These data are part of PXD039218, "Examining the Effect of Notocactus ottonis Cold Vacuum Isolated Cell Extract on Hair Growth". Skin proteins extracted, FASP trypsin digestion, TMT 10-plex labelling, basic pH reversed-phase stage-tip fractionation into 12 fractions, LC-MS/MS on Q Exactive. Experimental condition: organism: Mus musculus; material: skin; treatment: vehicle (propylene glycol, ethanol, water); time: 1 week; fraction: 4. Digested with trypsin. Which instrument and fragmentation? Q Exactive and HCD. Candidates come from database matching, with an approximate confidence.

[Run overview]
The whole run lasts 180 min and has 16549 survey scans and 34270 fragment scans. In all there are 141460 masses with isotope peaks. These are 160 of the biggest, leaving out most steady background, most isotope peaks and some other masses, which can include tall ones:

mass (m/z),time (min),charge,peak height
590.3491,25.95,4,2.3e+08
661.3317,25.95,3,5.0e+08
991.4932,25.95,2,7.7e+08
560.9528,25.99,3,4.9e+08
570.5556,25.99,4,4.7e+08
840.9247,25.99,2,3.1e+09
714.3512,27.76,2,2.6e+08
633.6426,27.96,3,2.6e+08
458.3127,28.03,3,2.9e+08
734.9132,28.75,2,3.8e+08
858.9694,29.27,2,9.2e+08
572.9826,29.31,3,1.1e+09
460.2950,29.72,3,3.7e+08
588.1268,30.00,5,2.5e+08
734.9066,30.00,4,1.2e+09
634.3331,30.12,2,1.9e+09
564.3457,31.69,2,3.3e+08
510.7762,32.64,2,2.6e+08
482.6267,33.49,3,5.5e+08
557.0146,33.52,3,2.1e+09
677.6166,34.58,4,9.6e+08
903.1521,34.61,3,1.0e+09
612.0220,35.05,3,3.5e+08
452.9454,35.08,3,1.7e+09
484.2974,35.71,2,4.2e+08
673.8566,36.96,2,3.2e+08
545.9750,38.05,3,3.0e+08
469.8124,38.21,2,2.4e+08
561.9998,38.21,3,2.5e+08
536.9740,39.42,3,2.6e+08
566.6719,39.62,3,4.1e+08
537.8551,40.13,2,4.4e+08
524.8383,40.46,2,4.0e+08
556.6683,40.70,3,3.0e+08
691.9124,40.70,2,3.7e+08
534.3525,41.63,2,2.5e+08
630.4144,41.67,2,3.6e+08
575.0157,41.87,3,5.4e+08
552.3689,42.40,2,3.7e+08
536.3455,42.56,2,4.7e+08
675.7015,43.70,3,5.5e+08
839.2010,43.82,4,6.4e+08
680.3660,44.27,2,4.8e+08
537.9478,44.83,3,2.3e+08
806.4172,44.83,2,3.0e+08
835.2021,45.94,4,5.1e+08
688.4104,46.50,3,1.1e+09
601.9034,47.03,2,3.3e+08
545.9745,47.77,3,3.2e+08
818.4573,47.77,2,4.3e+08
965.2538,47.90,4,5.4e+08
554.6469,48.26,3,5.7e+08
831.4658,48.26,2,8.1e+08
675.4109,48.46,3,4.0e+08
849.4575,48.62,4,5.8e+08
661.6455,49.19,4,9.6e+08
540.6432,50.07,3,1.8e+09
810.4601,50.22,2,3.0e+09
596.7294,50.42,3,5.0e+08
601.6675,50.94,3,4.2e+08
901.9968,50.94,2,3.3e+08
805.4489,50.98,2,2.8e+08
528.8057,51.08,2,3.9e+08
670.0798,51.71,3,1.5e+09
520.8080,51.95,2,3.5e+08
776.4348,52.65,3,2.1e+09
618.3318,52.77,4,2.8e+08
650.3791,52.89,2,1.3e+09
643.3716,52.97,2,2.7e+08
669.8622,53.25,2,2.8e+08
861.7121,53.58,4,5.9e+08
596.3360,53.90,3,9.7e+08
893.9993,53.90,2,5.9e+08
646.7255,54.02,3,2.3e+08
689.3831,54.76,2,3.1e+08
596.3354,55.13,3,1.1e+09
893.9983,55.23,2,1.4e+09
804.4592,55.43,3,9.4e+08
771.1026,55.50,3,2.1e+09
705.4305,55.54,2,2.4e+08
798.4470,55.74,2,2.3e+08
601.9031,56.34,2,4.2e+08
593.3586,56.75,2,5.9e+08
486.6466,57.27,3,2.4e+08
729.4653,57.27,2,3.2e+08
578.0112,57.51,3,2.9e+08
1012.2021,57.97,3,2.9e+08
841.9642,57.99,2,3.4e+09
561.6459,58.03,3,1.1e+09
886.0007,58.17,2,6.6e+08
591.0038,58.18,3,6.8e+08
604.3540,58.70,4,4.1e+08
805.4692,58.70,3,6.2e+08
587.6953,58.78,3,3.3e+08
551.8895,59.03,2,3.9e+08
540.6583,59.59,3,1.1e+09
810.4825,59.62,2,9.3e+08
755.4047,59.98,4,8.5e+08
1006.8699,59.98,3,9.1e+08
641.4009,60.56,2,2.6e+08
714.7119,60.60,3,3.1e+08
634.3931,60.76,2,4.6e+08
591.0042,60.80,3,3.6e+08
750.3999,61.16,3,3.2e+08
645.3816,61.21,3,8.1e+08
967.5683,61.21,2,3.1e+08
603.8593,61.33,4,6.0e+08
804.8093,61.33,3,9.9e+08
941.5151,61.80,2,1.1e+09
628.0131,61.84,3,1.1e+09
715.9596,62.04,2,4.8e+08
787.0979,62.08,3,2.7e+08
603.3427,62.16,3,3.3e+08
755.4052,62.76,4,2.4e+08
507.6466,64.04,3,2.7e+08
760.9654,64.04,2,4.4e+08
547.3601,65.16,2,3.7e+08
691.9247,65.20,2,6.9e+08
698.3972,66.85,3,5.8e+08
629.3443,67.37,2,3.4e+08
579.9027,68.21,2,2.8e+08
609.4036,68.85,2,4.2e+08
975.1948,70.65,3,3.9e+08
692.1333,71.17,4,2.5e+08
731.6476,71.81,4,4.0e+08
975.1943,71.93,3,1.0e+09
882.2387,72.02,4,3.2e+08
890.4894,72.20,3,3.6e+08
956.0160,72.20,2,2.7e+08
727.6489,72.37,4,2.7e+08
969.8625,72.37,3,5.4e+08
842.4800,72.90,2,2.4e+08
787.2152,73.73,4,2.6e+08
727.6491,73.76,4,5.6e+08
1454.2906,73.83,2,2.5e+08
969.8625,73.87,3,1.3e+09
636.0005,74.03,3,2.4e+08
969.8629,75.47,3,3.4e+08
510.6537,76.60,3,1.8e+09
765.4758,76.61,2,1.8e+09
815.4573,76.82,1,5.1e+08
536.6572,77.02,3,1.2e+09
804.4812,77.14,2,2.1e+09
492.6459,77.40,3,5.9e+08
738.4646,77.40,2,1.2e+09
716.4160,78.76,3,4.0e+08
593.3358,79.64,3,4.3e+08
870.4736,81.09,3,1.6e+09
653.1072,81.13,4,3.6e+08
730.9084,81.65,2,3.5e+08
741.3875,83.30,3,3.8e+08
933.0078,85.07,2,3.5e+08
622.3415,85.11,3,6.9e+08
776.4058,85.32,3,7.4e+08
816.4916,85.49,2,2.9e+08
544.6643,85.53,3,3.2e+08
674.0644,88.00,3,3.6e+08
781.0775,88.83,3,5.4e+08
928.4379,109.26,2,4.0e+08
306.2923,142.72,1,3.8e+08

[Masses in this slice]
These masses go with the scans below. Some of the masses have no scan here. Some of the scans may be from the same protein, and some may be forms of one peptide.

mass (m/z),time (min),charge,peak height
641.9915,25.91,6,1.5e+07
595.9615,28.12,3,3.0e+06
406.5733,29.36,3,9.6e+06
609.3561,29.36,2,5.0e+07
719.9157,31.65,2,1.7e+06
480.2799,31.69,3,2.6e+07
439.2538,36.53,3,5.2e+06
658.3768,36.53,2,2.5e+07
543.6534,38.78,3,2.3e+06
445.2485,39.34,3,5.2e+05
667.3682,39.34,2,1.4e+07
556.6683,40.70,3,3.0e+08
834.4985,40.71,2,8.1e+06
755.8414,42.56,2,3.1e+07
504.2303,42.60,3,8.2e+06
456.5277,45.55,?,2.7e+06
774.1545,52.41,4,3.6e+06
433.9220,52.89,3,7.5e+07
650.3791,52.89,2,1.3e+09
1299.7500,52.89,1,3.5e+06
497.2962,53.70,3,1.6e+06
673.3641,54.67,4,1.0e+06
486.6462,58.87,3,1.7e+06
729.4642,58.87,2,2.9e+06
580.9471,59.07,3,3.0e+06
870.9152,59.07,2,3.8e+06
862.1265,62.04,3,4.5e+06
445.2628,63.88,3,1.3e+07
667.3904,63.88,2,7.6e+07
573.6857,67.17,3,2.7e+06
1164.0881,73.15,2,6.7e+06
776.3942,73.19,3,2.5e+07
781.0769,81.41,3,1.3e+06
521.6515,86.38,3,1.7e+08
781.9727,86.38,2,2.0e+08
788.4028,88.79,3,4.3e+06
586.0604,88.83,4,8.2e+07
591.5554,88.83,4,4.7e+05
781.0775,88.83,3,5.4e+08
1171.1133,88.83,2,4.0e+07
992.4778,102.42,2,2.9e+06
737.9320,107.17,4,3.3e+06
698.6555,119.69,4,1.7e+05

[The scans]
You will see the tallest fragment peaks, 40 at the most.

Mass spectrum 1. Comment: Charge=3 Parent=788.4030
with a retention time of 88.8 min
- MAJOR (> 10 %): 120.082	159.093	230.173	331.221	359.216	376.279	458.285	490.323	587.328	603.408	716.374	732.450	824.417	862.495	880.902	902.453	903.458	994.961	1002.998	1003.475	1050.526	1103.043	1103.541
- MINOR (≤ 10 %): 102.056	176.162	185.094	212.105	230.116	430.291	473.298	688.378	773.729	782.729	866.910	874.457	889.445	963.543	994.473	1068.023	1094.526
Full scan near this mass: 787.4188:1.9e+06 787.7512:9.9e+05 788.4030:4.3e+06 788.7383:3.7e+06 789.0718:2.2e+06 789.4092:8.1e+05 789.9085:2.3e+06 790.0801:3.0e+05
Explained peaks: imm. E = 102.056, imm. F = 120.082, imm. W = 159.093, internal TQ-18 = 212.105, internal TQ = 230.116, whole tag = 230.173, a1 = 331.221, b1 = 359.216, y1 = 376.279, a2 = 430.291, b2 = 458.285, y2-17 = 473.298, y2 = 490.323, b3 = 587.328, y3 = 603.408, a4 = 688.378, b4 = 716.374, y4 = 732.450, precursor-17^3 = 782.729, y11^2 = 824.417, a5 = 874.457, b5 = 902.453, y14^2 = 1002.998
Likeliest peptide: [TMT6plex]-EVEEWFTTQTEELNK[TMT6plex], carrying a sodium ion in place of a proton (+21.982 Da) at an undetermined site (90%)

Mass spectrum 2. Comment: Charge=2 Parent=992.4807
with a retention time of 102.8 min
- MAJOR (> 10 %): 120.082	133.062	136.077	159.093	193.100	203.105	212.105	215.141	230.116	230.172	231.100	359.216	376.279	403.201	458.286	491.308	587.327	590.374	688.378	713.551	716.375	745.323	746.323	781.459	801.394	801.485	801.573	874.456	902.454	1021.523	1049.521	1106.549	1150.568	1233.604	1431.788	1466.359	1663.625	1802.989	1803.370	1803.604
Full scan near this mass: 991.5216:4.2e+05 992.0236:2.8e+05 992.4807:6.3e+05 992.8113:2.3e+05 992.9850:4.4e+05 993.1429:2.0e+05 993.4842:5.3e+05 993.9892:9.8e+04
Relative to scan 1, the neutral mass is about 379.24 Da lighter. Recurring here: that scan's b1, b2, b3, b4 and b5.
Explained peaks: imm. F = 120.082, y1 = 133.062, imm. W = 159.093, internal TT = 203.105, internal TQ-18 = 212.105, internal TQ = 230.116, whole tag = 230.172, internal TE = 231.100, b1 = 359.216, b2 = 458.286, b3 = 587.327, a4 = 688.378, b4 = 716.375, a5 = 874.456, b5 = 902.454, a6 = 1021.523, b6 = 1049.521, b7 = 1150.568, b8-18 = 1233.604
Likeliest peptide: [TMT6plex]-EVEEWFTTQTEELN (99%)

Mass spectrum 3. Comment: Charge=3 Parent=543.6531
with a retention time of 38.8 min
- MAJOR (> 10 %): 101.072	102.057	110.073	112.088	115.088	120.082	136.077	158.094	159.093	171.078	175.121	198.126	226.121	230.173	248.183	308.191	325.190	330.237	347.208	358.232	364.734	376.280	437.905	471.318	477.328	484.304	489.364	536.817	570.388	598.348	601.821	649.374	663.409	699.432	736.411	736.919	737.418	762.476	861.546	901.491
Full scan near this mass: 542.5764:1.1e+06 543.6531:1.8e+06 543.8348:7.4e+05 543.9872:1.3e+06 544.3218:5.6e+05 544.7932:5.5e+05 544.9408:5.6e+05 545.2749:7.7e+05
Explained peaks: imm. Q = 101.072, imm. E = 102.057, imm. R-17 = 112.088, y1-17 = 158.094, y1 = 175.121, whole tag = 230.173, y5^2 = 308.191, a1 = 330.237, b1 = 358.232, y6^2 = 364.734, b2 = 471.318, y4-17 = 484.304, b3 = 570.388, y5-17 = 598.348, b4 = 699.432, b6 = 901.491
Likeliest peptide: [TMT6plex]-QLVESDINGLRR (50%); or [TMT6plex]-QLVESDLNGLRR (50%)

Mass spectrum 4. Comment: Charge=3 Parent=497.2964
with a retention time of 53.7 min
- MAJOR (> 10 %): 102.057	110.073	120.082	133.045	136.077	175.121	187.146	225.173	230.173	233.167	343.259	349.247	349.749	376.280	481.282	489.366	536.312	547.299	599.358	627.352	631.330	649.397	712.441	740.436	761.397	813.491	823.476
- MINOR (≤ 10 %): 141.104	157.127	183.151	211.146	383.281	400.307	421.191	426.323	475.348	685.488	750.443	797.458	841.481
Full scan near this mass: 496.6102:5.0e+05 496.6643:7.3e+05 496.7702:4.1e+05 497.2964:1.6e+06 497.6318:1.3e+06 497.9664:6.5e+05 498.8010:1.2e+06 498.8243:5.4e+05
Explained peaks: imm. E = 102.057, imm. C(cam) = 133.045, whole tag = 230.173, y1 = 376.280, b3 = 383.281, b4-17 = 481.282, y2 = 536.312, a5 = 599.358, b5 = 627.352, y3 = 649.397, a6 = 712.441, b6 = 740.436, y4 = 750.443, a7 = 813.491, b7-18 = 823.476, b7 = 841.481
Likeliest peptide: RILDELTLC[Carbamidomethyl]K[TMT6plex] (99%)

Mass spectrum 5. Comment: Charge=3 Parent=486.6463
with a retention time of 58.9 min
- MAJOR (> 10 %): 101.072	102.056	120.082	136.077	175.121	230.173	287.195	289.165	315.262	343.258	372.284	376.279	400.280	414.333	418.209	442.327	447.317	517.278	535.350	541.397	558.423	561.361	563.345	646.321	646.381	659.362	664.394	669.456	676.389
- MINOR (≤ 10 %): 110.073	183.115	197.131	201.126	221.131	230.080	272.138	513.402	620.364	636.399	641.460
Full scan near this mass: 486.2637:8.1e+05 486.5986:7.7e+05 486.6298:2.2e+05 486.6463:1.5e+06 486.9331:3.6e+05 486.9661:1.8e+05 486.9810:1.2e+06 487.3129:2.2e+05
Explained peaks: imm. Q = 101.072, internal DN = 230.080, whole tag = 230.173, a1 = 315.262, b1 = 343.258, y1 = 376.279, a2 = 414.333, b2 = 442.327, y2 = 447.317, a3 = 513.402, b3 = 541.397, y3 = 561.361, a4 = 641.460, y4-17 = 659.362, b4 = 669.456, y4 = 676.389
Likeliest peptide: [TMT6plex]-LVVQIDNAK[TMT6plex] (99%)

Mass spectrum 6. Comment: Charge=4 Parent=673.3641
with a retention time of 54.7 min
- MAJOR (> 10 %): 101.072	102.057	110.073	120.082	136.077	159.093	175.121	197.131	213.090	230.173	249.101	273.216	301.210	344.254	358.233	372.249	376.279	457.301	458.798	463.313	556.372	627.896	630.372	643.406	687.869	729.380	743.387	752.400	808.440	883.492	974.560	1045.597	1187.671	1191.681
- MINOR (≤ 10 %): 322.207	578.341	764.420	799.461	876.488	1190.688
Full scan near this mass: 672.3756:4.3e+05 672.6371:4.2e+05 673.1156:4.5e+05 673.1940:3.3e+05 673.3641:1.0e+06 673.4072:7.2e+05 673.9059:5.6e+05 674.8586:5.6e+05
Explained peaks: imm. Q = 101.072, imm. E = 102.057, y1 = 175.121, whole tag = 230.173, b1 = 358.233, b2 = 457.301, b3 = 556.372, b4 = 643.406, y11^2 = 687.869, y12-17^2 = 743.387, b6-18 = 799.461, y13^2 = 808.440, b9 = 1187.671
Likeliest peptide: [TMT6plex]-QVVSSSEQLQSC[Carbamidomethyl]QAEIIELRR with an M+1 precursor (85%)

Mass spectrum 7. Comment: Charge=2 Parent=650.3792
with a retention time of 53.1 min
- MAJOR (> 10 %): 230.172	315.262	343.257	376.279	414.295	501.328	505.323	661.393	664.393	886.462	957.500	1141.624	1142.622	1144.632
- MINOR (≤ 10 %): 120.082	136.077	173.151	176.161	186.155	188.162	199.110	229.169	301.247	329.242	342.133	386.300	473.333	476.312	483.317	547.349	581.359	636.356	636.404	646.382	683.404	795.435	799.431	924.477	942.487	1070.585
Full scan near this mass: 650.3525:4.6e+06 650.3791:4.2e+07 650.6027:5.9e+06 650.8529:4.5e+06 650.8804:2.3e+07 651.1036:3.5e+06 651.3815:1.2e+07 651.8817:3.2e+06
Explained peaks: imm. Y = 136.077, whole tag = 230.172, a1 = 315.262, b1 = 343.257, y1 = 376.279, a2 = 386.300, b2 = 414.295, a3 = 473.333, b3-18 = 483.317, b3 = 501.328, y2 = 505.323, b4-18 = 646.382, b4 = 664.393, b5 = 795.435, y4 = 799.431, y5 = 886.462, b6 = 924.477, y6 = 957.500
Likeliest peptide: [TMT6plex]-LASYMEK[TMT6plex] (99%)

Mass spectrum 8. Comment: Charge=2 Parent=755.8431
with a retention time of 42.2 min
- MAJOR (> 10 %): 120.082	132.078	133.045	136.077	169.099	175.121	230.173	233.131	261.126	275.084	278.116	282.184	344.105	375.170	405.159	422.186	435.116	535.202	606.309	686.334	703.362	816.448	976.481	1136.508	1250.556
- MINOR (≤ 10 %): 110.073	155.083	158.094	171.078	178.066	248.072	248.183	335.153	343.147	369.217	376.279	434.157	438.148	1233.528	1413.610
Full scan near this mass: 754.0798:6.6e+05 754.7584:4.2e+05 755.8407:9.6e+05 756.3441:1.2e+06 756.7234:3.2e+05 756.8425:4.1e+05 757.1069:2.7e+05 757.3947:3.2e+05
Explained peaks: imm. C(cam) = 133.045, imm. Y = 136.077, y1-17 = 158.094, internal PA = 169.099, y1 = 175.121, a2 = 233.131, internal SC[Carbamidomethyl] = 248.072, b2 = 261.126, internal NC[Carbamidomethyl] = 275.084, internal YN = 278.116, internal LPA = 282.184, y2 = 335.153, internal PALS = 369.217, b3 = 375.170, y3-17 = 405.159, y3 = 422.186, internal C[Carbamidomethyl]C[Carbamidomethyl]L = 434.157, internal NC[Carbamidomethyl]C[Carbamidomethyl] = 435.116, internal YNC[Carbamidomethyl] = 438.148, b4 = 535.202, y5 = 606.309, y6-17 = 686.334, y6 = 703.362, y7 = 816.448, y8 = 976.481, y9 = 1136.508, y10-17 = 1233.528, y10 = 1250.556, y11 = 1413.610
Likeliest peptide: PYNC[Carbamidomethyl]C[Carbamidomethyl]LPALSC[Carbamidomethyl]R (99%)

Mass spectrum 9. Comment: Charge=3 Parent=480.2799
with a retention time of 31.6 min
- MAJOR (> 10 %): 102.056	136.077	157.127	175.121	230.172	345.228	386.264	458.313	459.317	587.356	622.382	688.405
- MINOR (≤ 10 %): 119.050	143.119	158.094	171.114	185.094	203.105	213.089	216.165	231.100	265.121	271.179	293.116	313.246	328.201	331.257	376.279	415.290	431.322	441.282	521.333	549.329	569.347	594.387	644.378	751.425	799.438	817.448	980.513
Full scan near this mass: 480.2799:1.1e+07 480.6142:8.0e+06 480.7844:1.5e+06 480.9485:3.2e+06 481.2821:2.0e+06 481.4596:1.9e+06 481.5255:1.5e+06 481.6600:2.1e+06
Explained peaks: imm. E = 102.056, imm. Y = 136.077, internal LG-28 = 143.119, y1-17 = 158.094, internal LG = 171.114, y1 = 175.121, internal ET-28 = 203.105, internal ET-18 = 213.089, whole tag = 230.172, internal ET = 231.100, internal YE-28 = 265.121, y2-17 = 271.179, internal YE = 293.116, y3-17 = 328.201, y3 = 345.228, a2 = 431.322, y4-17 = 441.282, y4 = 458.313, b2 = 459.317, internal K[TMT6plex]Y = 521.333, y5-18 = 569.347, y5 = 587.356, a3 = 594.387, b3 = 622.382, y6 = 688.405, b4 = 751.425, y7-18 = 799.438, y7 = 817.448, y8 = 980.513
Likeliest peptide: TK[TMT6plex]YETELGLR (99%)

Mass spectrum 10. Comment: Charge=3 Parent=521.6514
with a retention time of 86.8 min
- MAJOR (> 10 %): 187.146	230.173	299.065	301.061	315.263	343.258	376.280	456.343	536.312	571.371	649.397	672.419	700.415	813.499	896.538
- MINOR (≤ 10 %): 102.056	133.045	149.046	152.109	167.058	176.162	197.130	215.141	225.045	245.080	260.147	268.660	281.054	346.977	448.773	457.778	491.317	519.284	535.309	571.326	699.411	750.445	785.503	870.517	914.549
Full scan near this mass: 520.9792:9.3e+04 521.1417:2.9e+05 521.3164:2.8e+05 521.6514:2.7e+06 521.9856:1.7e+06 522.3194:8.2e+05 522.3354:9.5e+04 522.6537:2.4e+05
Relative to scan 4, the neutral mass is about 73.07 Da heavier. Shared peaks include scan 4's y1, y2, y3 and y4. Moved by the same mass: scan 4's b3 to 456.343 (b2 here), b5 to 700.415 (b4 here), b6 to 813.499 (b5 here), b7 to 914.549 (b6 here).
Explained peaks: imm. E = 102.056, imm. C(cam) = 133.045, internal LT-28 = 187.146, internal LT-18 = 197.130, internal LT = 215.141, whole tag = 230.173, internal DE = 245.080, y2-17^2 = 260.147, y2^2 = 268.660, a1 = 315.263, b1 = 343.258, y1 = 376.280, b2 = 456.343, y2-17 = 519.284, y2 = 536.312, b3 = 571.371, y3 = 649.397, a4 = 672.419, b4 = 700.415, y4 = 750.445, a5 = 785.503, b5 = 813.499, b6-18 = 896.538, b6 = 914.549
Likeliest peptide: [TMT6plex]-ILDELTLC[Carbamidomethyl]K[TMT6plex] (99%)

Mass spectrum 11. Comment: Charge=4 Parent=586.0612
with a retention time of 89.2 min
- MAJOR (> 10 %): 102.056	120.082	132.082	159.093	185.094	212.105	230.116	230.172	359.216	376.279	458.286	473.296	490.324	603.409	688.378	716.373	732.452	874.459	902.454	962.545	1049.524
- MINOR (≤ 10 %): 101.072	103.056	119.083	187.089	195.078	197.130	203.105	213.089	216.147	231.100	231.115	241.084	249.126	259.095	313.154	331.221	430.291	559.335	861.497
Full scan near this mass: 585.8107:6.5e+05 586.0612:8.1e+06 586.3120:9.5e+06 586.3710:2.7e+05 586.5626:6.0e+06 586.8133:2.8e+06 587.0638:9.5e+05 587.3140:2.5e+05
Relative to scan 1, this peptide measures about 21.97 Da lighter. Recurring here: that scan's b1, b2, b4, b5, y1, y2, y3 and y4.
Explained peaks: imm. Q = 101.072, imm. E = 102.056, imm. F = 120.082, imm. W = 159.093, internal TT-18 = 185.094, internal TT = 203.105, internal TQ-18 = 212.105, internal TE-18 = 213.089, internal TQ = 230.116, whole tag = 230.172, internal TE = 231.100, internal FT-18 = 231.115, internal EE-18 = 241.084, internal FT = 249.126, internal EE = 259.095, a1 = 331.221, b1 = 359.216, y1 = 376.279, a2 = 430.291, b2 = 458.286, y2-17 = 473.296, y2 = 490.324, a3 = 559.335, y3 = 603.409, a4 = 688.378, b4 = 716.373, y4 = 732.452, y5 = 861.497, a5 = 874.459, b5 = 902.454, y6 = 962.545, b6 = 1049.524
Likeliest peptide: [TMT6plex]-EVEEWFTTQTEELNK[TMT6plex] (99%)

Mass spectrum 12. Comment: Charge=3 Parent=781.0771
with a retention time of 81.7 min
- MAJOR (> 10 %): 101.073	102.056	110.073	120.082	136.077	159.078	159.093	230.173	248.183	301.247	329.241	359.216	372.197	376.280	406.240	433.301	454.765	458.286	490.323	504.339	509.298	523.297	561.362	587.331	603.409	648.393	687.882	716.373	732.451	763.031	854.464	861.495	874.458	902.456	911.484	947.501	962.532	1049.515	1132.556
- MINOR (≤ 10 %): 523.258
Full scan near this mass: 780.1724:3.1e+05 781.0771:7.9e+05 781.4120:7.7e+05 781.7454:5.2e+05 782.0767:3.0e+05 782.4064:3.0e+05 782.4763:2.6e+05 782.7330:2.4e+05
The same neutral mass as scan 11, at another charge, but 7 min earlier. Shared peaks include scan 11's b4, b5, b6, y1, y2, y3, y4 and y5.
Explained peaks: imm. Q = 101.073, imm. E = 102.056, imm. F = 120.082, imm. W = 159.093, whole tag = 230.173, b1 = 359.216, y1 = 376.280, b2 = 458.286, y2 = 490.323, b3 = 587.331, y3 = 603.409, b4 = 716.373, y4 = 732.451, y5 = 861.495, a5 = 874.458, b5 = 902.456, b6 = 1049.515, b7-18 = 1132.556
Likeliest peptide: [TMT6plex]-EVEEWFTTQTEELNK[TMT6plex] (99%)

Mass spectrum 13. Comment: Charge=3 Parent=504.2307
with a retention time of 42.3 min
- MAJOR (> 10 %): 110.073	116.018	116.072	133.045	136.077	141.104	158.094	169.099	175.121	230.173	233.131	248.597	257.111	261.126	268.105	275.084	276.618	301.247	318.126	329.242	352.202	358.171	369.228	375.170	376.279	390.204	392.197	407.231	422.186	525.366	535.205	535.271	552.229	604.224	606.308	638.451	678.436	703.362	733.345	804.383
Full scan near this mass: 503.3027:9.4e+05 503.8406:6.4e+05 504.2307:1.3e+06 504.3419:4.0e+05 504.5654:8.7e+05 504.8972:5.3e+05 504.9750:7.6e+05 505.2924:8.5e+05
Same neutral mass as scan 8, at another charge and at about the same time. Shared peaks include that scan's b2, b3, b4, y1, y3, y5 and y6.
Explained peaks: imm. C(cam) = 133.045, imm. Y = 136.077, y1-17 = 158.094, y1 = 175.121, a2 = 233.131, b2 = 261.126, y2-17 = 318.126, b3 = 375.170, y3 = 422.186, b4 = 535.205, y4 = 535.271, y5 = 606.308, y6 = 703.362
Likeliest peptide: PYNC[Carbamidomethyl]C[Carbamidomethyl]LPALSC[Carbamidomethyl]R (99%)

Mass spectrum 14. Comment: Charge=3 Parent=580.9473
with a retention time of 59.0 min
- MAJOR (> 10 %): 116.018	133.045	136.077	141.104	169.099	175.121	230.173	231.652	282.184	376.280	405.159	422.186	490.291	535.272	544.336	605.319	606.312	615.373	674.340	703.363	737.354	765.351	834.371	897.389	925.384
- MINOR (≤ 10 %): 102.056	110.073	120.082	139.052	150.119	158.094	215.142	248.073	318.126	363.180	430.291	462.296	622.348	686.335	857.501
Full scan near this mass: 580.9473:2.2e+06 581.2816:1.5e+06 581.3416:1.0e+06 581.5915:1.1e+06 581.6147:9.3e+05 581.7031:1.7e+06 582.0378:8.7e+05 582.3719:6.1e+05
Compared with scan 8, this peptide measures about 230.15 Da heavier. Recurring here: that scan's y1, y3, y5 and y6. Moved by the same mass: that scan's b3 to 605.319, b4 to 765.351.
Explained peaks: imm. C(cam) = 133.045, imm. Y = 136.077, internal PA-28 = 141.104, y1-17 = 158.094, internal PA = 169.099, y1 = 175.121, whole tag = 230.173, internal SC[Carbamidomethyl] = 248.073, internal LPA = 282.184, y2-17 = 318.126, y3-17 = 405.159, y3 = 422.186, a2 = 462.296, b2 = 490.291, y4 = 535.272, b3 = 605.319, y5 = 606.312, y6-17 = 686.335, y6 = 703.363, a4 = 737.354, b4 = 765.351, a5 = 897.389, b5 = 925.384
Likeliest peptide: [TMT6plex]-PYN[Deamidated]C[Carbamidomethyl]C[Carbamidomethyl]LPALSC[Carbamidomethyl]R (99%)

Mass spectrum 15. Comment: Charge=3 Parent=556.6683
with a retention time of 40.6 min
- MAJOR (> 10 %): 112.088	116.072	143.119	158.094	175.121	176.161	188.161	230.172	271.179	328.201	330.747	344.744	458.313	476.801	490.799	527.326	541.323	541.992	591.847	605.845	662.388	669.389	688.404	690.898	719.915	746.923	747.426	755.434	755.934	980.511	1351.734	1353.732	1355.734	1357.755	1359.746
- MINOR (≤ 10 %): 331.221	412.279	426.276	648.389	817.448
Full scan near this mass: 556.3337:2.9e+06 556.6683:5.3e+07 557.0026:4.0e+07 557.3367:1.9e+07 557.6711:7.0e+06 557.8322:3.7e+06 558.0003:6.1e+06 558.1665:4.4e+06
Compared with scan 9, the neutral mass is about 229.17 Da heavier. Shared peaks include that scan's y1, y4, y6, y7 and y8.
Explained peaks: imm. R-17 = 112.088, y1-17 = 158.094, y1 = 175.121, whole tag = 230.172, y2-17 = 271.179, y3-17 = 328.201, b1 = 331.221, b2^2 = 344.744, b3^2 = 426.276, y4 = 458.313, b4^2 = 490.799, b5^2 = 541.323, b6^2 = 605.845, b7^2 = 662.388, y9^2 = 669.389, y6 = 688.404, b8^2 = 690.898, y7 = 817.448, y8 = 980.511
Likeliest peptide: [TMT6plex]-TK[TMT6plex]YETELGLR (99%)

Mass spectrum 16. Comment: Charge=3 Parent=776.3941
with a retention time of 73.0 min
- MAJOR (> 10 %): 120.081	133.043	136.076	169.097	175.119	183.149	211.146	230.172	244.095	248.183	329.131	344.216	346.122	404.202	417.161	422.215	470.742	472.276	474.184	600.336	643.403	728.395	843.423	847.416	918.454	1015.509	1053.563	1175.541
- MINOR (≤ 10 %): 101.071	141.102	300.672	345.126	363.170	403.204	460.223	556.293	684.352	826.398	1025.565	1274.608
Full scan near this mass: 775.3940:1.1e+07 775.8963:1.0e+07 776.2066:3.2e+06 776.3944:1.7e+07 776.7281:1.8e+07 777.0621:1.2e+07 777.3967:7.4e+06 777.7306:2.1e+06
Explained peaks: imm. Q = 101.071, imm. F = 120.081, imm. C(cam) = 133.043, imm. Y = 136.076, internal PA-28 = 141.102, internal PA = 169.097, y1 = 175.119, internal PL-28 = 183.149, internal PL = 211.146, whole tag = 230.172, internal QD = 244.095, internal C[Carbamidomethyl]PA = 329.131, b1 = 344.216, internal AYQ = 363.170, internal PAYQ = 460.223, b2 = 472.276, y4 = 556.293, b3 = 600.336, y5 = 684.352, b4 = 728.395, b5-17 = 826.398, b5 = 843.423, y6 = 847.416, y7 = 918.454, y8 = 1015.509, a7 = 1025.565, b7 = 1053.563, y9 = 1175.541, y10 = 1274.608
Likeliest peptide: [TMT6plex]-NQQQDPLVC[Carbamidomethyl]PAYQAYFR (99%)

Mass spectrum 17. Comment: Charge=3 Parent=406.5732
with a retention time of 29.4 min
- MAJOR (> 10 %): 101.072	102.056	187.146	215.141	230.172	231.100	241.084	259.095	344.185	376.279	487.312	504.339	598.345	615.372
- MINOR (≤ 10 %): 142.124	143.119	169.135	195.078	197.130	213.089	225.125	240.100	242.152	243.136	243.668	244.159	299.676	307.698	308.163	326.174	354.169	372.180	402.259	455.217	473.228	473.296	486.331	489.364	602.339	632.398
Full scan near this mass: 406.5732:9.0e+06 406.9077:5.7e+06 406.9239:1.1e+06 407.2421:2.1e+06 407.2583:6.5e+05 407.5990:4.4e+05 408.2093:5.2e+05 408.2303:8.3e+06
Explained peaks: imm. Q = 101.072, imm. E = 102.056, a2 = 187.146, b2-18 = 197.130, b2 = 215.141, internal IE-18 = 225.125, whole tag = 230.172, internal EE-28 = 231.100, internal EE-18 = 241.084, internal LQ = 242.152, internal IE = 243.136, y2-17^2 = 244.159, internal EE = 259.095, b3-18 = 326.174, b3 = 344.185, internal IEE-18 = 354.169, internal IEE = 372.180, y1 = 376.279, b4-18 = 455.217, b4 = 473.228, y2-18 = 486.331, y2-17 = 487.312, y2 = 504.339, y3-17 = 615.372, y3 = 632.398
Likeliest peptide: TIEELQQK[TMT6plex] (99%)

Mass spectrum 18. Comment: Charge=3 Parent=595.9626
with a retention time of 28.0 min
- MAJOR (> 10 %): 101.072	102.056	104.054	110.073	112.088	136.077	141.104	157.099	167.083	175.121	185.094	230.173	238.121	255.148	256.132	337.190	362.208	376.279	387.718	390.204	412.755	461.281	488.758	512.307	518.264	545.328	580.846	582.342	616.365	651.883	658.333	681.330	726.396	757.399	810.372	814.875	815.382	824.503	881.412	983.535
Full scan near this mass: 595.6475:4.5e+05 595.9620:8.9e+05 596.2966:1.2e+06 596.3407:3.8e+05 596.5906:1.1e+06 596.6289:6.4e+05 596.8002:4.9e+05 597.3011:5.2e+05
Explained peaks: imm. Q = 101.072, imm. E = 102.056, imm. M = 104.054, imm. R-17 = 112.088, imm. Y = 136.077, y1 = 175.121, whole tag = 230.173, a1 = 362.208, y6^2 = 387.718, b1 = 390.204, y8^2 = 488.758, b2 = 518.264, y5-17 = 658.333, b3 = 681.330, y6-17 = 757.399, b4 = 810.372, b5 = 881.412
Likeliest peptide: [TMT6plex]-C[Carbamidomethyl]QYEAMVETNRR (99%)

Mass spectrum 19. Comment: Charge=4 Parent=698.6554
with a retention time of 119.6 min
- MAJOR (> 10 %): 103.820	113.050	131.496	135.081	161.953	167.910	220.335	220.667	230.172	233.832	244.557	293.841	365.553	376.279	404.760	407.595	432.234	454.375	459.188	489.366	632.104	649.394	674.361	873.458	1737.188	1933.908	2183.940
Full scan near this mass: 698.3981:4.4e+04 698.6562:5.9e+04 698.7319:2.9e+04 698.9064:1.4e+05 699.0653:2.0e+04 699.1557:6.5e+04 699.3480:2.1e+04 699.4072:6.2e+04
Explained peaks: whole tag = 230.172, y1 = 376.279, b2 = 432.234, y2 = 489.366, y3 = 649.394, b4 = 674.361, b6 = 873.458
Likeliest peptide: [TMT6plex]-SDLEAQVESLK[TMT6plex]EELLC[Carbamidomethyl]LK[TMT6plex] (45%); or [TMT6plex]-SDLEAQVESLK[TMT6plex]EELIC[Carbamidomethyl]LK[TMT6plex] (45%)

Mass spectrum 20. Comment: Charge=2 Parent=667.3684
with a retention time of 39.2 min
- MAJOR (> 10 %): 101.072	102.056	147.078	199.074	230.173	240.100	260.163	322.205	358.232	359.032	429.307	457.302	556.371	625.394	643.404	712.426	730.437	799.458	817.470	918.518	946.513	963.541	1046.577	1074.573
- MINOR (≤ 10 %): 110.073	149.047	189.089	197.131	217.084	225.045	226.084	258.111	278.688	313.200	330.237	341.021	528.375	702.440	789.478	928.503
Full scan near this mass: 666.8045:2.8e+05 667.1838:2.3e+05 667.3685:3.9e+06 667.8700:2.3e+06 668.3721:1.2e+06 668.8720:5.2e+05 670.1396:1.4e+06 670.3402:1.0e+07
Explained peaks: imm. Q = 101.072, imm. E = 102.056, y1 = 147.078, internal SE-28 = 189.089, internal SE-18 = 199.074, internal SE = 217.084, whole tag = 230.173, internal EQ-18 = 240.100, internal EQ = 258.111, y2 = 260.163, a1 = 330.237, b1 = 358.232, a2 = 429.307, b2 = 457.302, a3 = 528.375, b3 = 556.371, b4-18 = 625.394, b4 = 643.404, a5 = 702.440, b5-18 = 712.426, b5 = 730.437, a6 = 789.478, b6-18 = 799.458, b6 = 817.470, a7 = 918.518, b7-18 = 928.503, b7 = 946.513, a8 = 1046.577, b8 = 1074.573
Likeliest peptide: [TMT6plex]-QVVSSSEQLQ (99%)

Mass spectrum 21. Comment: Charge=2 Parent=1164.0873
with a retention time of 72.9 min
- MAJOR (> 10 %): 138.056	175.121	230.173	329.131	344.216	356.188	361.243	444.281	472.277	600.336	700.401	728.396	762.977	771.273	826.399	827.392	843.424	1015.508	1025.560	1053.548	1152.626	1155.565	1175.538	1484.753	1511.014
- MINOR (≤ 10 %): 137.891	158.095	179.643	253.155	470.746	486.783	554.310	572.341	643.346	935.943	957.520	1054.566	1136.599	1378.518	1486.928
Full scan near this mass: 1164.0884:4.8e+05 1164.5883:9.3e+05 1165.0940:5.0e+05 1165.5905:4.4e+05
Same neutral mass as scan 16, at another charge and at about the same time. Shared peaks include that scan's b1, b2, b3, b4, b5, y1, y8 and y9.
Explained peaks: y1-17 = 158.095, y1 = 175.121, whole tag = 230.173, internal C[Carbamidomethyl]PA = 329.131, b1 = 344.216, a2 = 444.281, b2 = 472.277, a3 = 572.341, b3 = 600.336, a4 = 700.401, b4 = 728.396, b5-17 = 826.399, b5 = 843.424, y8 = 1015.508, b8 = 1152.626, precursor-17^2 = 1155.565, y9 = 1175.538, y12 = 1484.753
Likeliest peptide: [TMT6plex]-NQQQDPLVC[Carbamidomethyl]PAYQAYFR (99%)

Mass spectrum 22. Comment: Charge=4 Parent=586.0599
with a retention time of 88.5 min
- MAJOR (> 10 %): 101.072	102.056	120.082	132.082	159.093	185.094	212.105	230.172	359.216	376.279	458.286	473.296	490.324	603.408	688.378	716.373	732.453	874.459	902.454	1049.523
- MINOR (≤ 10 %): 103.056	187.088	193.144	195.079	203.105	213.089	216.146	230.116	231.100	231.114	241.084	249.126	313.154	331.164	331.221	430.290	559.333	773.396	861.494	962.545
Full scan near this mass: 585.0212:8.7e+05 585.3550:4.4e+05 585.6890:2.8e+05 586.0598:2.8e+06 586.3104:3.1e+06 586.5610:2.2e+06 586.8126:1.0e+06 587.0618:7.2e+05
Same neutral mass as scan 12, at another charge, but 7 min later. Shared peaks include scan 12's b4, b5, b6, y1, y2, y3, y4 and y5.
Explained peaks: imm. Q = 101.072, imm. E = 102.056, imm. F = 120.082, imm. W = 159.093, internal TT-18 = 185.094, internal TT = 203.105, internal TQ-18 = 212.105, internal TE-18 = 213.089, internal TQ = 230.116, whole tag = 230.172, internal TE = 231.100, internal FT-18 = 231.114, internal FT = 249.126, internal TTQ-18 = 313.154, internal TTQ = 331.164, a1 = 331.221, b1 = 359.216, y1 = 376.279, a2 = 430.290, b2 = 458.286, y2-17 = 473.296, y2 = 490.324, a3 = 559.333, y3 = 603.408, a4 = 688.378, b4 = 716.373, y4 = 732.453, y5 = 861.494, a5 = 874.459, b5 = 902.454, y6 = 962.545, b6 = 1049.523
Likeliest peptide: [TMT6plex]-EVEEWFTTQTEELNK[TMT6plex] (99%)

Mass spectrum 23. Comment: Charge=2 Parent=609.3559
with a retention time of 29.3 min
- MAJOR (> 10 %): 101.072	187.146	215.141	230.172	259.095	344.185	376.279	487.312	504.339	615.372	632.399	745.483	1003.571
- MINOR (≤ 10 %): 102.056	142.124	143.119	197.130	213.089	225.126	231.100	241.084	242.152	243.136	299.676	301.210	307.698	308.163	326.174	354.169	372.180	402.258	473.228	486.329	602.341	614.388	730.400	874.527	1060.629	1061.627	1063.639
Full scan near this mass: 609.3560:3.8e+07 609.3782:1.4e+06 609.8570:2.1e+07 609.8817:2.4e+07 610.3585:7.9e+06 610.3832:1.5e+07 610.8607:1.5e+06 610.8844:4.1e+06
The same neutral mass as scan 17, at another charge and at about the same time. The peaks in common include scan 17's b2, b3, b4, y1, y2 and y3.
Explained peaks: imm. Q = 101.072, imm. E = 102.056, a2 = 187.146, b2-18 = 197.130, b2 = 215.141, internal IE-18 = 225.126, whole tag = 230.172, internal EE-28 = 231.100, internal EE-18 = 241.084, internal LQ = 242.152, internal IE = 243.136, internal EE = 259.095, b3-18 = 326.174, b3 = 344.185, internal IEE-18 = 354.169, internal IEE = 372.180, y1 = 376.279, b4 = 473.228, y2-18 = 486.329, y2-17 = 487.312, y2 = 504.339, y3-18 = 614.388, y3-17 = 615.372, y3 = 632.399, y4 = 745.483, y5 = 874.527, y6 = 1003.571
Likeliest peptide: TIEELQQK[TMT6plex] (99%)

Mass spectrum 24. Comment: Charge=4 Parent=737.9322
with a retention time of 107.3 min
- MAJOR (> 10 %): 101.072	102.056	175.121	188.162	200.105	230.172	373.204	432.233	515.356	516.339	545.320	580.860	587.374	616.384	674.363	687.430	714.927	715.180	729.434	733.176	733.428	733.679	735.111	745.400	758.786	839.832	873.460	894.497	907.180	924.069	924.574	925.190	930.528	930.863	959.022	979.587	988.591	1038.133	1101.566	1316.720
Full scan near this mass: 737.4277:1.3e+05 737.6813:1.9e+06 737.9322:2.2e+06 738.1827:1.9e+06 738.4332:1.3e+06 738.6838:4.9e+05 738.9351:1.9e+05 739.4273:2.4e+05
Explained peaks: imm. Q = 101.072, imm. E = 102.056, y1 = 175.121, internal AQ = 200.105, whole tag = 230.172, b2 = 432.233, y2-17 = 515.356, y6^2 = 516.339, b3 = 545.320, y7^2 = 580.860, y10^3 = 587.374, y11^3 = 616.384, b4 = 674.363, internal ESLK[TMT6plex] = 687.430, precursor-18^4 = 733.176, precursor-17^4 = 733.428, precursor-17^4 M+1 = 733.679, y14^3 = 735.111, b5 = 745.400, y15^3 = 758.786, b6 = 873.460, b12^2 = 894.497, y11^2 = 924.069, y11^2 M+1 = 924.574, b18^3 = 925.190, b13^2 = 959.022, y12-18^2 = 979.587, y12^2 = 988.591, y13^2 = 1038.133, b8 = 1101.566
Likeliest peptide: [TMT6plex]-SDLEAQVESLK[TMT6plex]EELLC[Carbamidomethyl]LK[TMT6plex]R with an M+1 precursor (99%)

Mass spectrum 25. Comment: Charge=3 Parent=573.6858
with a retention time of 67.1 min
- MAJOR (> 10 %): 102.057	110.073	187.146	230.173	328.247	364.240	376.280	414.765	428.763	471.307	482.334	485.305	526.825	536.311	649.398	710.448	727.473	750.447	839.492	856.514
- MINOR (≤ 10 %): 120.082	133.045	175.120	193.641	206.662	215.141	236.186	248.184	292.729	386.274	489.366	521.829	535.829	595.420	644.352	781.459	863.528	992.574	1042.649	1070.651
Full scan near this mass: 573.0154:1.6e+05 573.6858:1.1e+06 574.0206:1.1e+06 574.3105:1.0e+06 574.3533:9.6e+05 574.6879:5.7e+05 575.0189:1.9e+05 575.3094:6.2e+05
Against scan 4, this peptide measures about 229.17 Da heavier. Shared peaks include that scan's y1, y2, y3 and y4. Moved by the same mass: that scan's b5 to 856.514, b7 to 1070.651.
Explained peaks: imm. E = 102.057, imm. C(cam) = 133.045, internal LT-28 = 187.146, b1^2 = 193.641, internal LT = 215.141, whole tag = 230.173, b4^2 = 364.240, y1 = 376.280, b1 = 386.274, b5^2 = 428.763, b2-17 = 482.334, b6^2 = 485.305, b7-18^2 = 526.825, b7^2 = 535.829, y2 = 536.311, b3-17 = 595.420, y3 = 649.398, b4-17 = 710.448, b4 = 727.473, y4 = 750.447, b5-17 = 839.492, b5 = 856.514, y5 = 863.528, y6 = 992.574, a7 = 1042.649, b7 = 1070.651
Likeliest peptide: [TMT6plex]-RILDELTLC[Carbamidomethyl]K[TMT6plex] (99%)

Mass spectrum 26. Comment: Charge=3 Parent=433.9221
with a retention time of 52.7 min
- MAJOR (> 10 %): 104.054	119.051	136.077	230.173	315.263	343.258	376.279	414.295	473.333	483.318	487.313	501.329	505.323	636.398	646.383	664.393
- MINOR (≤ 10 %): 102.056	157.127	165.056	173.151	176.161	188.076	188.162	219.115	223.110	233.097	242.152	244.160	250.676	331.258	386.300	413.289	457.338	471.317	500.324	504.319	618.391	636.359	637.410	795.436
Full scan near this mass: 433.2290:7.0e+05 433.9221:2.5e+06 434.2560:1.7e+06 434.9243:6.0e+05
Same neutral mass as scan 7, in a different charge state and at about the same time. Recurring here: that scan's b1, b2, b3, b4, b5, y1 and y2.
Explained peaks: imm. E = 102.056, imm. M = 104.054, imm. Y = 136.077, whole tag = 230.173, y2-18^2 = 244.160, a1 = 315.263, b1 = 343.258, y1 = 376.279, a2 = 386.300, b2 = 414.295, a3 = 473.333, b3-18 = 483.318, y2-18 = 487.313, b3 = 501.329, y2 = 505.323, y3 = 636.359, a4 = 636.398, b4-18 = 646.383, b4 = 664.393, b5 = 795.436
Likeliest peptide: [TMT6plex]-LASYMEK[TMT6plex] (99%)

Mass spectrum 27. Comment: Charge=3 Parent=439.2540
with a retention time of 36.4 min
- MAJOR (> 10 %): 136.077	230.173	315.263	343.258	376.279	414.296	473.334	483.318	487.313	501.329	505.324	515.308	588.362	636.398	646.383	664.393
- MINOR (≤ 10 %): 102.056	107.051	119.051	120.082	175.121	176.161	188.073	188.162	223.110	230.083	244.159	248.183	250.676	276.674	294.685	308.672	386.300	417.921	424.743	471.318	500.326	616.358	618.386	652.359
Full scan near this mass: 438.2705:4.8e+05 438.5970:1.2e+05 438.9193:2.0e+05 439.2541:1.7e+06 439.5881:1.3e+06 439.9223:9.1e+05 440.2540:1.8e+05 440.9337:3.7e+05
Against scan 26, this peptide measures about 16.00 Da heavier. Recurring here: that scan's b1, b2, b3, b4, y1 and y2. Shifted by that mass: scan 26's y3 to 652.359.
Explained peaks: imm. E = 102.056, imm. Y = 136.077, whole tag = 230.173, y2-18^2 = 244.159, a1 = 315.263, b1 = 343.258, y1 = 376.279, a2 = 386.300, b2 = 414.296, precursor-64^3 = 417.921, a3 = 473.334, b3-18 = 483.318, y2-18 = 487.313, b3 = 501.329, y2 = 505.324, y3-64 = 588.362, a4 = 636.398, b4-18 = 646.383, y3 = 652.359, b4 = 664.393
Likeliest peptide: [TMT6plex]-LASYM[Oxidation]EK[TMT6plex] (99%)

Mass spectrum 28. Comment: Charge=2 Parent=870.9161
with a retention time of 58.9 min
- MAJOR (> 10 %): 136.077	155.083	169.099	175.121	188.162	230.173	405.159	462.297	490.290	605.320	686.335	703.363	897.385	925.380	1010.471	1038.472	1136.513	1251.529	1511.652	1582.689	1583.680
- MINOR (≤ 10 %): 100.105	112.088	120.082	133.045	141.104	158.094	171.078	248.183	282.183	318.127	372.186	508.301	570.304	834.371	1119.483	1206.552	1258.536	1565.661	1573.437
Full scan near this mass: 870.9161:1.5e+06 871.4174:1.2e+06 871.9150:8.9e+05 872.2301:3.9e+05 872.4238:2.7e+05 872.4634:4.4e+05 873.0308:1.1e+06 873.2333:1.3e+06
Same neutral mass as scan 14, in a different charge state and at about the same time. Recurring here: scan 14's b2, b3, b5, y1 and y6.
Explained peaks: imm. R-17 = 112.088, imm. C(cam) = 133.045, imm. Y = 136.077, internal PA-28 = 141.104, y1-17 = 158.094, internal PA = 169.099, y1 = 175.121, whole tag = 230.173, internal LPA = 282.183, y2-17 = 318.127, y3-17 = 405.159, a2 = 462.297, b2 = 490.290, b3 = 605.320, y6-17 = 686.335, y6 = 703.363, a5 = 897.385, b5 = 925.380, a6 = 1010.471, b6 = 1038.472, y9-17 = 1119.483, y9 = 1136.513, b8 = 1206.552, y10 = 1251.529
Likeliest peptide: [TMT6plex]-PYN[Deamidated]C[Carbamidomethyl]C[Carbamidomethyl]LPALSC[Carbamidomethyl]R (99%)

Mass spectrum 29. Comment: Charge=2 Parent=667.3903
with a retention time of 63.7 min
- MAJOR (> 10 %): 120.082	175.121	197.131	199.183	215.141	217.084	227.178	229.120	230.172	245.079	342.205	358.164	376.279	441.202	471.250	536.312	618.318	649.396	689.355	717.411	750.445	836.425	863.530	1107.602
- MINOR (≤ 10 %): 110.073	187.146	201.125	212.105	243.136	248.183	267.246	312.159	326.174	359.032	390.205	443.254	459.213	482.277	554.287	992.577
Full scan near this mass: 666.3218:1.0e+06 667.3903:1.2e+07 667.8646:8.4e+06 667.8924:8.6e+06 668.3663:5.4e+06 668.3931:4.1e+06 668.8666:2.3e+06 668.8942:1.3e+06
Compared with scan 10, the neutral mass is about 229.17 Da lighter. The peaks in common include that scan's y1, y2, y3 and y4. Moved by the same mass: scan 10's b2 to 227.178, b3 to 342.205, b4 to 471.250.
Explained peaks: internal LT-28 = 187.146, internal LT-18 = 197.131, a2 = 199.183, internal LD-28 = 201.125, internal LT = 215.141, internal DE-28 = 217.084, b2 = 227.178, internal LD = 229.120, whole tag = 230.172, internal EL = 243.136, internal DE = 245.079, b3 = 342.205, internal LDE = 358.164, y1 = 376.279, a4 = 443.254, internal DELT = 459.213, b4 = 471.250, y2 = 536.312, y3 = 649.396, y4 = 750.445, y5 = 863.530, y6 = 992.577, y7 = 1107.602
Likeliest peptide: ILDELTLC[Carbamidomethyl]K[TMT6plex] (99%)

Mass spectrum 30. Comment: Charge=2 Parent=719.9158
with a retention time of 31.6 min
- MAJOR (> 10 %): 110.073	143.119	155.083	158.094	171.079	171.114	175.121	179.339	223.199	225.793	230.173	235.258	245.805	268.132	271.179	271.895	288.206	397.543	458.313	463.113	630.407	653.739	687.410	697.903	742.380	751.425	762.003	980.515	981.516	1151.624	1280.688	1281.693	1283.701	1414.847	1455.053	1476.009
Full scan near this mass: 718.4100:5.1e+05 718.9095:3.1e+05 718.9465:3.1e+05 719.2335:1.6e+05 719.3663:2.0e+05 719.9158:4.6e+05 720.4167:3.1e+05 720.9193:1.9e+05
The same neutral mass as scan 9, in a different charge state and at about the same time. Recurring here: that scan's b4, y1, y4 and y8.
Explained peaks: y1-17 = 158.094, y1 = 175.121, whole tag = 230.173, y2-17 = 271.179, y2 = 288.206, y4 = 458.313, b4 = 751.425, y8 = 980.515, b6 = 981.516, b8 = 1151.624
Likeliest peptide: TK[TMT6plex]YETELGLR (99%)

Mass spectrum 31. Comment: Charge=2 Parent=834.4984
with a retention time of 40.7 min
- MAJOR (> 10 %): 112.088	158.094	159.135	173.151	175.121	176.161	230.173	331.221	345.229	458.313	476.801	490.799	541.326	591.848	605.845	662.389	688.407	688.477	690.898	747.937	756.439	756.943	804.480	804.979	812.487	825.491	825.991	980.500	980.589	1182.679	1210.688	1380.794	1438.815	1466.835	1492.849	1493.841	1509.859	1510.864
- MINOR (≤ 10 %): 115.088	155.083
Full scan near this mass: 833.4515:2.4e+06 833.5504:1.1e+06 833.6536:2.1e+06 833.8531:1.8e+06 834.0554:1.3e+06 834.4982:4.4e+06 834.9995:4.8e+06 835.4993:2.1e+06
Same neutral mass as scan 15, at another charge and at about the same time. The peaks in common include scan 15's b5^2, b6^2, b7^2, b8^2, y1, y4, y6 and y8.
Explained peaks: imm. R-17 = 112.088, y1-17 = 158.094, y1 = 175.121, whole tag = 230.173, b1 = 331.221, y3 = 345.229, y4 = 458.313, b5^2 = 541.326, b6^2 = 605.845, b7^2 = 662.389, y6 = 688.407, b2 = 688.477, b8^2 = 690.898, precursor-18^2 = 825.491, precursor-17^2 = 825.991, y8 = 980.500, b4 = 980.589, b6 = 1210.688, b8 = 1380.794
Likeliest peptide: [TMT6plex]-TK[TMT6plex]YETELGLR (99%)

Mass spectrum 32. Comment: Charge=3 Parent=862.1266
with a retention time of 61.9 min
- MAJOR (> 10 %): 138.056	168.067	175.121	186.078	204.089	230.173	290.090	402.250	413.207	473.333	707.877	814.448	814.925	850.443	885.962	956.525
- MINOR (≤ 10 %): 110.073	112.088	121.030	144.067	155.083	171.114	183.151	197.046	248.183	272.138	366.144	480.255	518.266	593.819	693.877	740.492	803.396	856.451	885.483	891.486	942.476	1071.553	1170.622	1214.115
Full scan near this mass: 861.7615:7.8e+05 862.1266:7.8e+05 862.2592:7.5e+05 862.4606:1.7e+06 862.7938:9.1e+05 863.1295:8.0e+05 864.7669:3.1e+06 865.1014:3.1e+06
Explained peaks: imm. R-17 = 112.088, internal LG = 171.114, y1 = 175.121, whole tag = 230.173, y2-17 = 272.138, y3 = 402.250, internal PTVD = 413.207, b6^2 = 480.255, b2 = 518.266, b8^2 = 593.819, b10^2 = 707.877, b5 = 803.396, y7 = 814.448, b12^2 = 814.925, b13^2 = 850.443, precursor-17^3 = 856.451, y8 = 885.483, b14^2 = 885.962, y16^2 = 891.486, b6-17 = 942.476, y9 = 956.525, y10 = 1071.553, y11 = 1170.622
Likeliest peptide: [TMT6plex]-C[Carbamidomethyl]QLGDRLNVEVDAAPTVDLNR (99%)

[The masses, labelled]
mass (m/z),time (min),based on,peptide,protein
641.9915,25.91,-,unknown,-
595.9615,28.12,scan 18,[TMT6plex]-C[Carbamidomethyl]QYEAMVETNRR,Krt31 (or a close relative)
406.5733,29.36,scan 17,TIEELQQK[TMT6plex],Krt31 (or a close relative)
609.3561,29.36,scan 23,TIEELQQK[TMT6plex],Krt31 (or a close relative)
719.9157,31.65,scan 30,TK[TMT6plex]YETELGLR,Krt31 (or a close relative)
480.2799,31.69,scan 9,TK[TMT6plex]YETELGLR,Krt31 (or a close relative)
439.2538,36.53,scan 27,[TMT6plex]-LASYM[Oxidation]EK[TMT6plex],Krt31 (or a close relative)
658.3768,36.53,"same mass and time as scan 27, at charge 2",[TMT6plex]-LASYM[Oxidation]EK[TMT6plex],Krt31 (or a close relative)
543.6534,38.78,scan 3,[TMT6plex]-QLVESDINGLRR (I or L uncertain),Krt31 (or a close relative)
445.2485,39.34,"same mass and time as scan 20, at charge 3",[TMT6plex]-QVVSSSEQLQ,Krt31 (or a close relative)
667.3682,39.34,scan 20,[TMT6plex]-QVVSSSEQLQ,Krt31 (or a close relative)
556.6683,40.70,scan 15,[TMT6plex]-TK[TMT6plex]YETELGLR,Krt31 (or a close relative)
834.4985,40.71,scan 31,[TMT6plex]-TK[TMT6plex]YETELGLR,Krt31 (or a close relative)
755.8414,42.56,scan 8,PYNC[Carbamidomethyl]C[Carbamidomethyl]LPALSC[Carbamidomethyl]R,Krt31 (or a close relative)
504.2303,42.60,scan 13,PYNC[Carbamidomethyl]C[Carbamidomethyl]LPALSC[Carbamidomethyl]R,Krt31 (or a close relative)
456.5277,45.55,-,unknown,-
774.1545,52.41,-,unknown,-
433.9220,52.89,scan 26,[TMT6plex]-LASYMEK[TMT6plex],Krt31 (or a close relative)
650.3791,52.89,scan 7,[TMT6plex]-LASYMEK[TMT6plex],Krt31 (or a close relative)
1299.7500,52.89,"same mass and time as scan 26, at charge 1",[TMT6plex]-LASYMEK[TMT6plex],Krt31 (or a close relative)
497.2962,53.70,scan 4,RILDELTLC[Carbamidomethyl]K[TMT6plex],Krt31 (or a close relative)
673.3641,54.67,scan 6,[TMT6plex]-QVVSSSEQLQSC[Carbamidomethyl]QAEIIELRR with an M+1 precursor,Krt31 (or a close relative)
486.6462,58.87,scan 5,[TMT6plex]-LVVQIDNAK[TMT6plex],Krt31 (or a close relative)
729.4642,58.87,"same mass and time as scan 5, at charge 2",[TMT6plex]-LVVQIDNAK[TMT6plex],Krt31 (or a close relative)
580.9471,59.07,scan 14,[TMT6plex]-PYN[Deamidated]C[Carbamidomethyl]C[Carbamidomethyl]LPALSC[Carbamidomethyl]R,Krt31 (or a close relative)
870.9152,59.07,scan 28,[TMT6plex]-PYN[Deamidated]C[Carbamidomethyl]C[Carbamidomethyl]LPALSC[Carbamidomethyl]R,Krt31 (or a close relative)
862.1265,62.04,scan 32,[TMT6plex]-C[Carbamidomethyl]QLGDRLNVEVDAAPTVDLNR,Krt31 (or a close relative)
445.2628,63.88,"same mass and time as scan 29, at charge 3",ILDELTLC[Carbamidomethyl]K[TMT6plex],Krt31 (or a close relative)
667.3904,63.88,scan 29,ILDELTLC[Carbamidomethyl]K[TMT6plex],Krt31 (or a close relative)
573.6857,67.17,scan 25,[TMT6plex]-RILDELTLC[Carbamidomethyl]K[TMT6plex],Krt31 (or a close relative)
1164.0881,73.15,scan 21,[TMT6plex]-NQQQDPLVC[Carbamidomethyl]PAYQAYFR,Krt31 (or a close relative)
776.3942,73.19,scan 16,[TMT6plex]-NQQQDPLVC[Carbamidomethyl]PAYQAYFR,Krt31 (or a close relative)
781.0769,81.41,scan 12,[TMT6plex]-EVEEWFTTQTEELNK[TMT6plex],Krt31 (or a close relative)
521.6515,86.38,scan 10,[TMT6plex]-ILDELTLC[Carbamidomethyl]K[TMT6plex],Krt31 (or a close relative)
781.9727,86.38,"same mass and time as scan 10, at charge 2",[TMT6plex]-ILDELTLC[Carbamidomethyl]K[TMT6plex],Krt31 (or a close relative)
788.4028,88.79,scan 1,[TMT6plex]-EVEEWFTTQTEELNK[TMT6plex] + a sodium ion in place of a proton (+21.982 Da) (site open),Krt31 (or a close relative)
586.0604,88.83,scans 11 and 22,[TMT6plex]-EVEEWFTTQTEELNK[TMT6plex],Krt31 (or a close relative)
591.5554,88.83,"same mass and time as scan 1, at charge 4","[TMT6plex]-EVEEWFTTQTEELNK[TMT6plex], carrying a sodium ion in place of a proton (+21.982 Da) at an undetermined site",Krt31 (or a close relative)
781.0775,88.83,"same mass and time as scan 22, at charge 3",[TMT6plex]-EVEEWFTTQTEELNK[TMT6plex],Krt31 (or a close relative)
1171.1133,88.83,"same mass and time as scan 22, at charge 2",[TMT6plex]-EVEEWFTTQTEELNK[TMT6plex],Krt31 (or a close relative)
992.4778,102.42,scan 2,[TMT6plex]-EVEEWFTTQTEELN,Krt31 (or a close relative)
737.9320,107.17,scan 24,[TMT6plex]-SDLEAQVESLK[TMT6plex]EELLC[Carbamidomethyl]LK[TMT6plex]R with an M+1 precursor,Krt31 (or a close relative)
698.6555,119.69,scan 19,[TMT6plex]-SDLEAQVESLK[TMT6plex]EELLC[Carbamidomethyl]LK[TMT6plex] (I or L uncertain),Krt31 (or a close relative)

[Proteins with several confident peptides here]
- Scans 1, 2, 3, 4, 5, 6, 7, 8, 9, 10, 11, 12, 13, 14, 15, 16, 17, 18, 19, 20, 21, 22, 23, 24, 25, 26, 27, 28, 29, 30, 31 and 32: 17 peptides of Keratin, type I cuticular Ha1 (Krt31, Q61765, Mus musculus). These scans cover residues 2-13, 67-73, 92-116, 127-135, 143-192, 203-223 and 230-277 of its 416 residues. 13 of the peptides could also come from a close relative.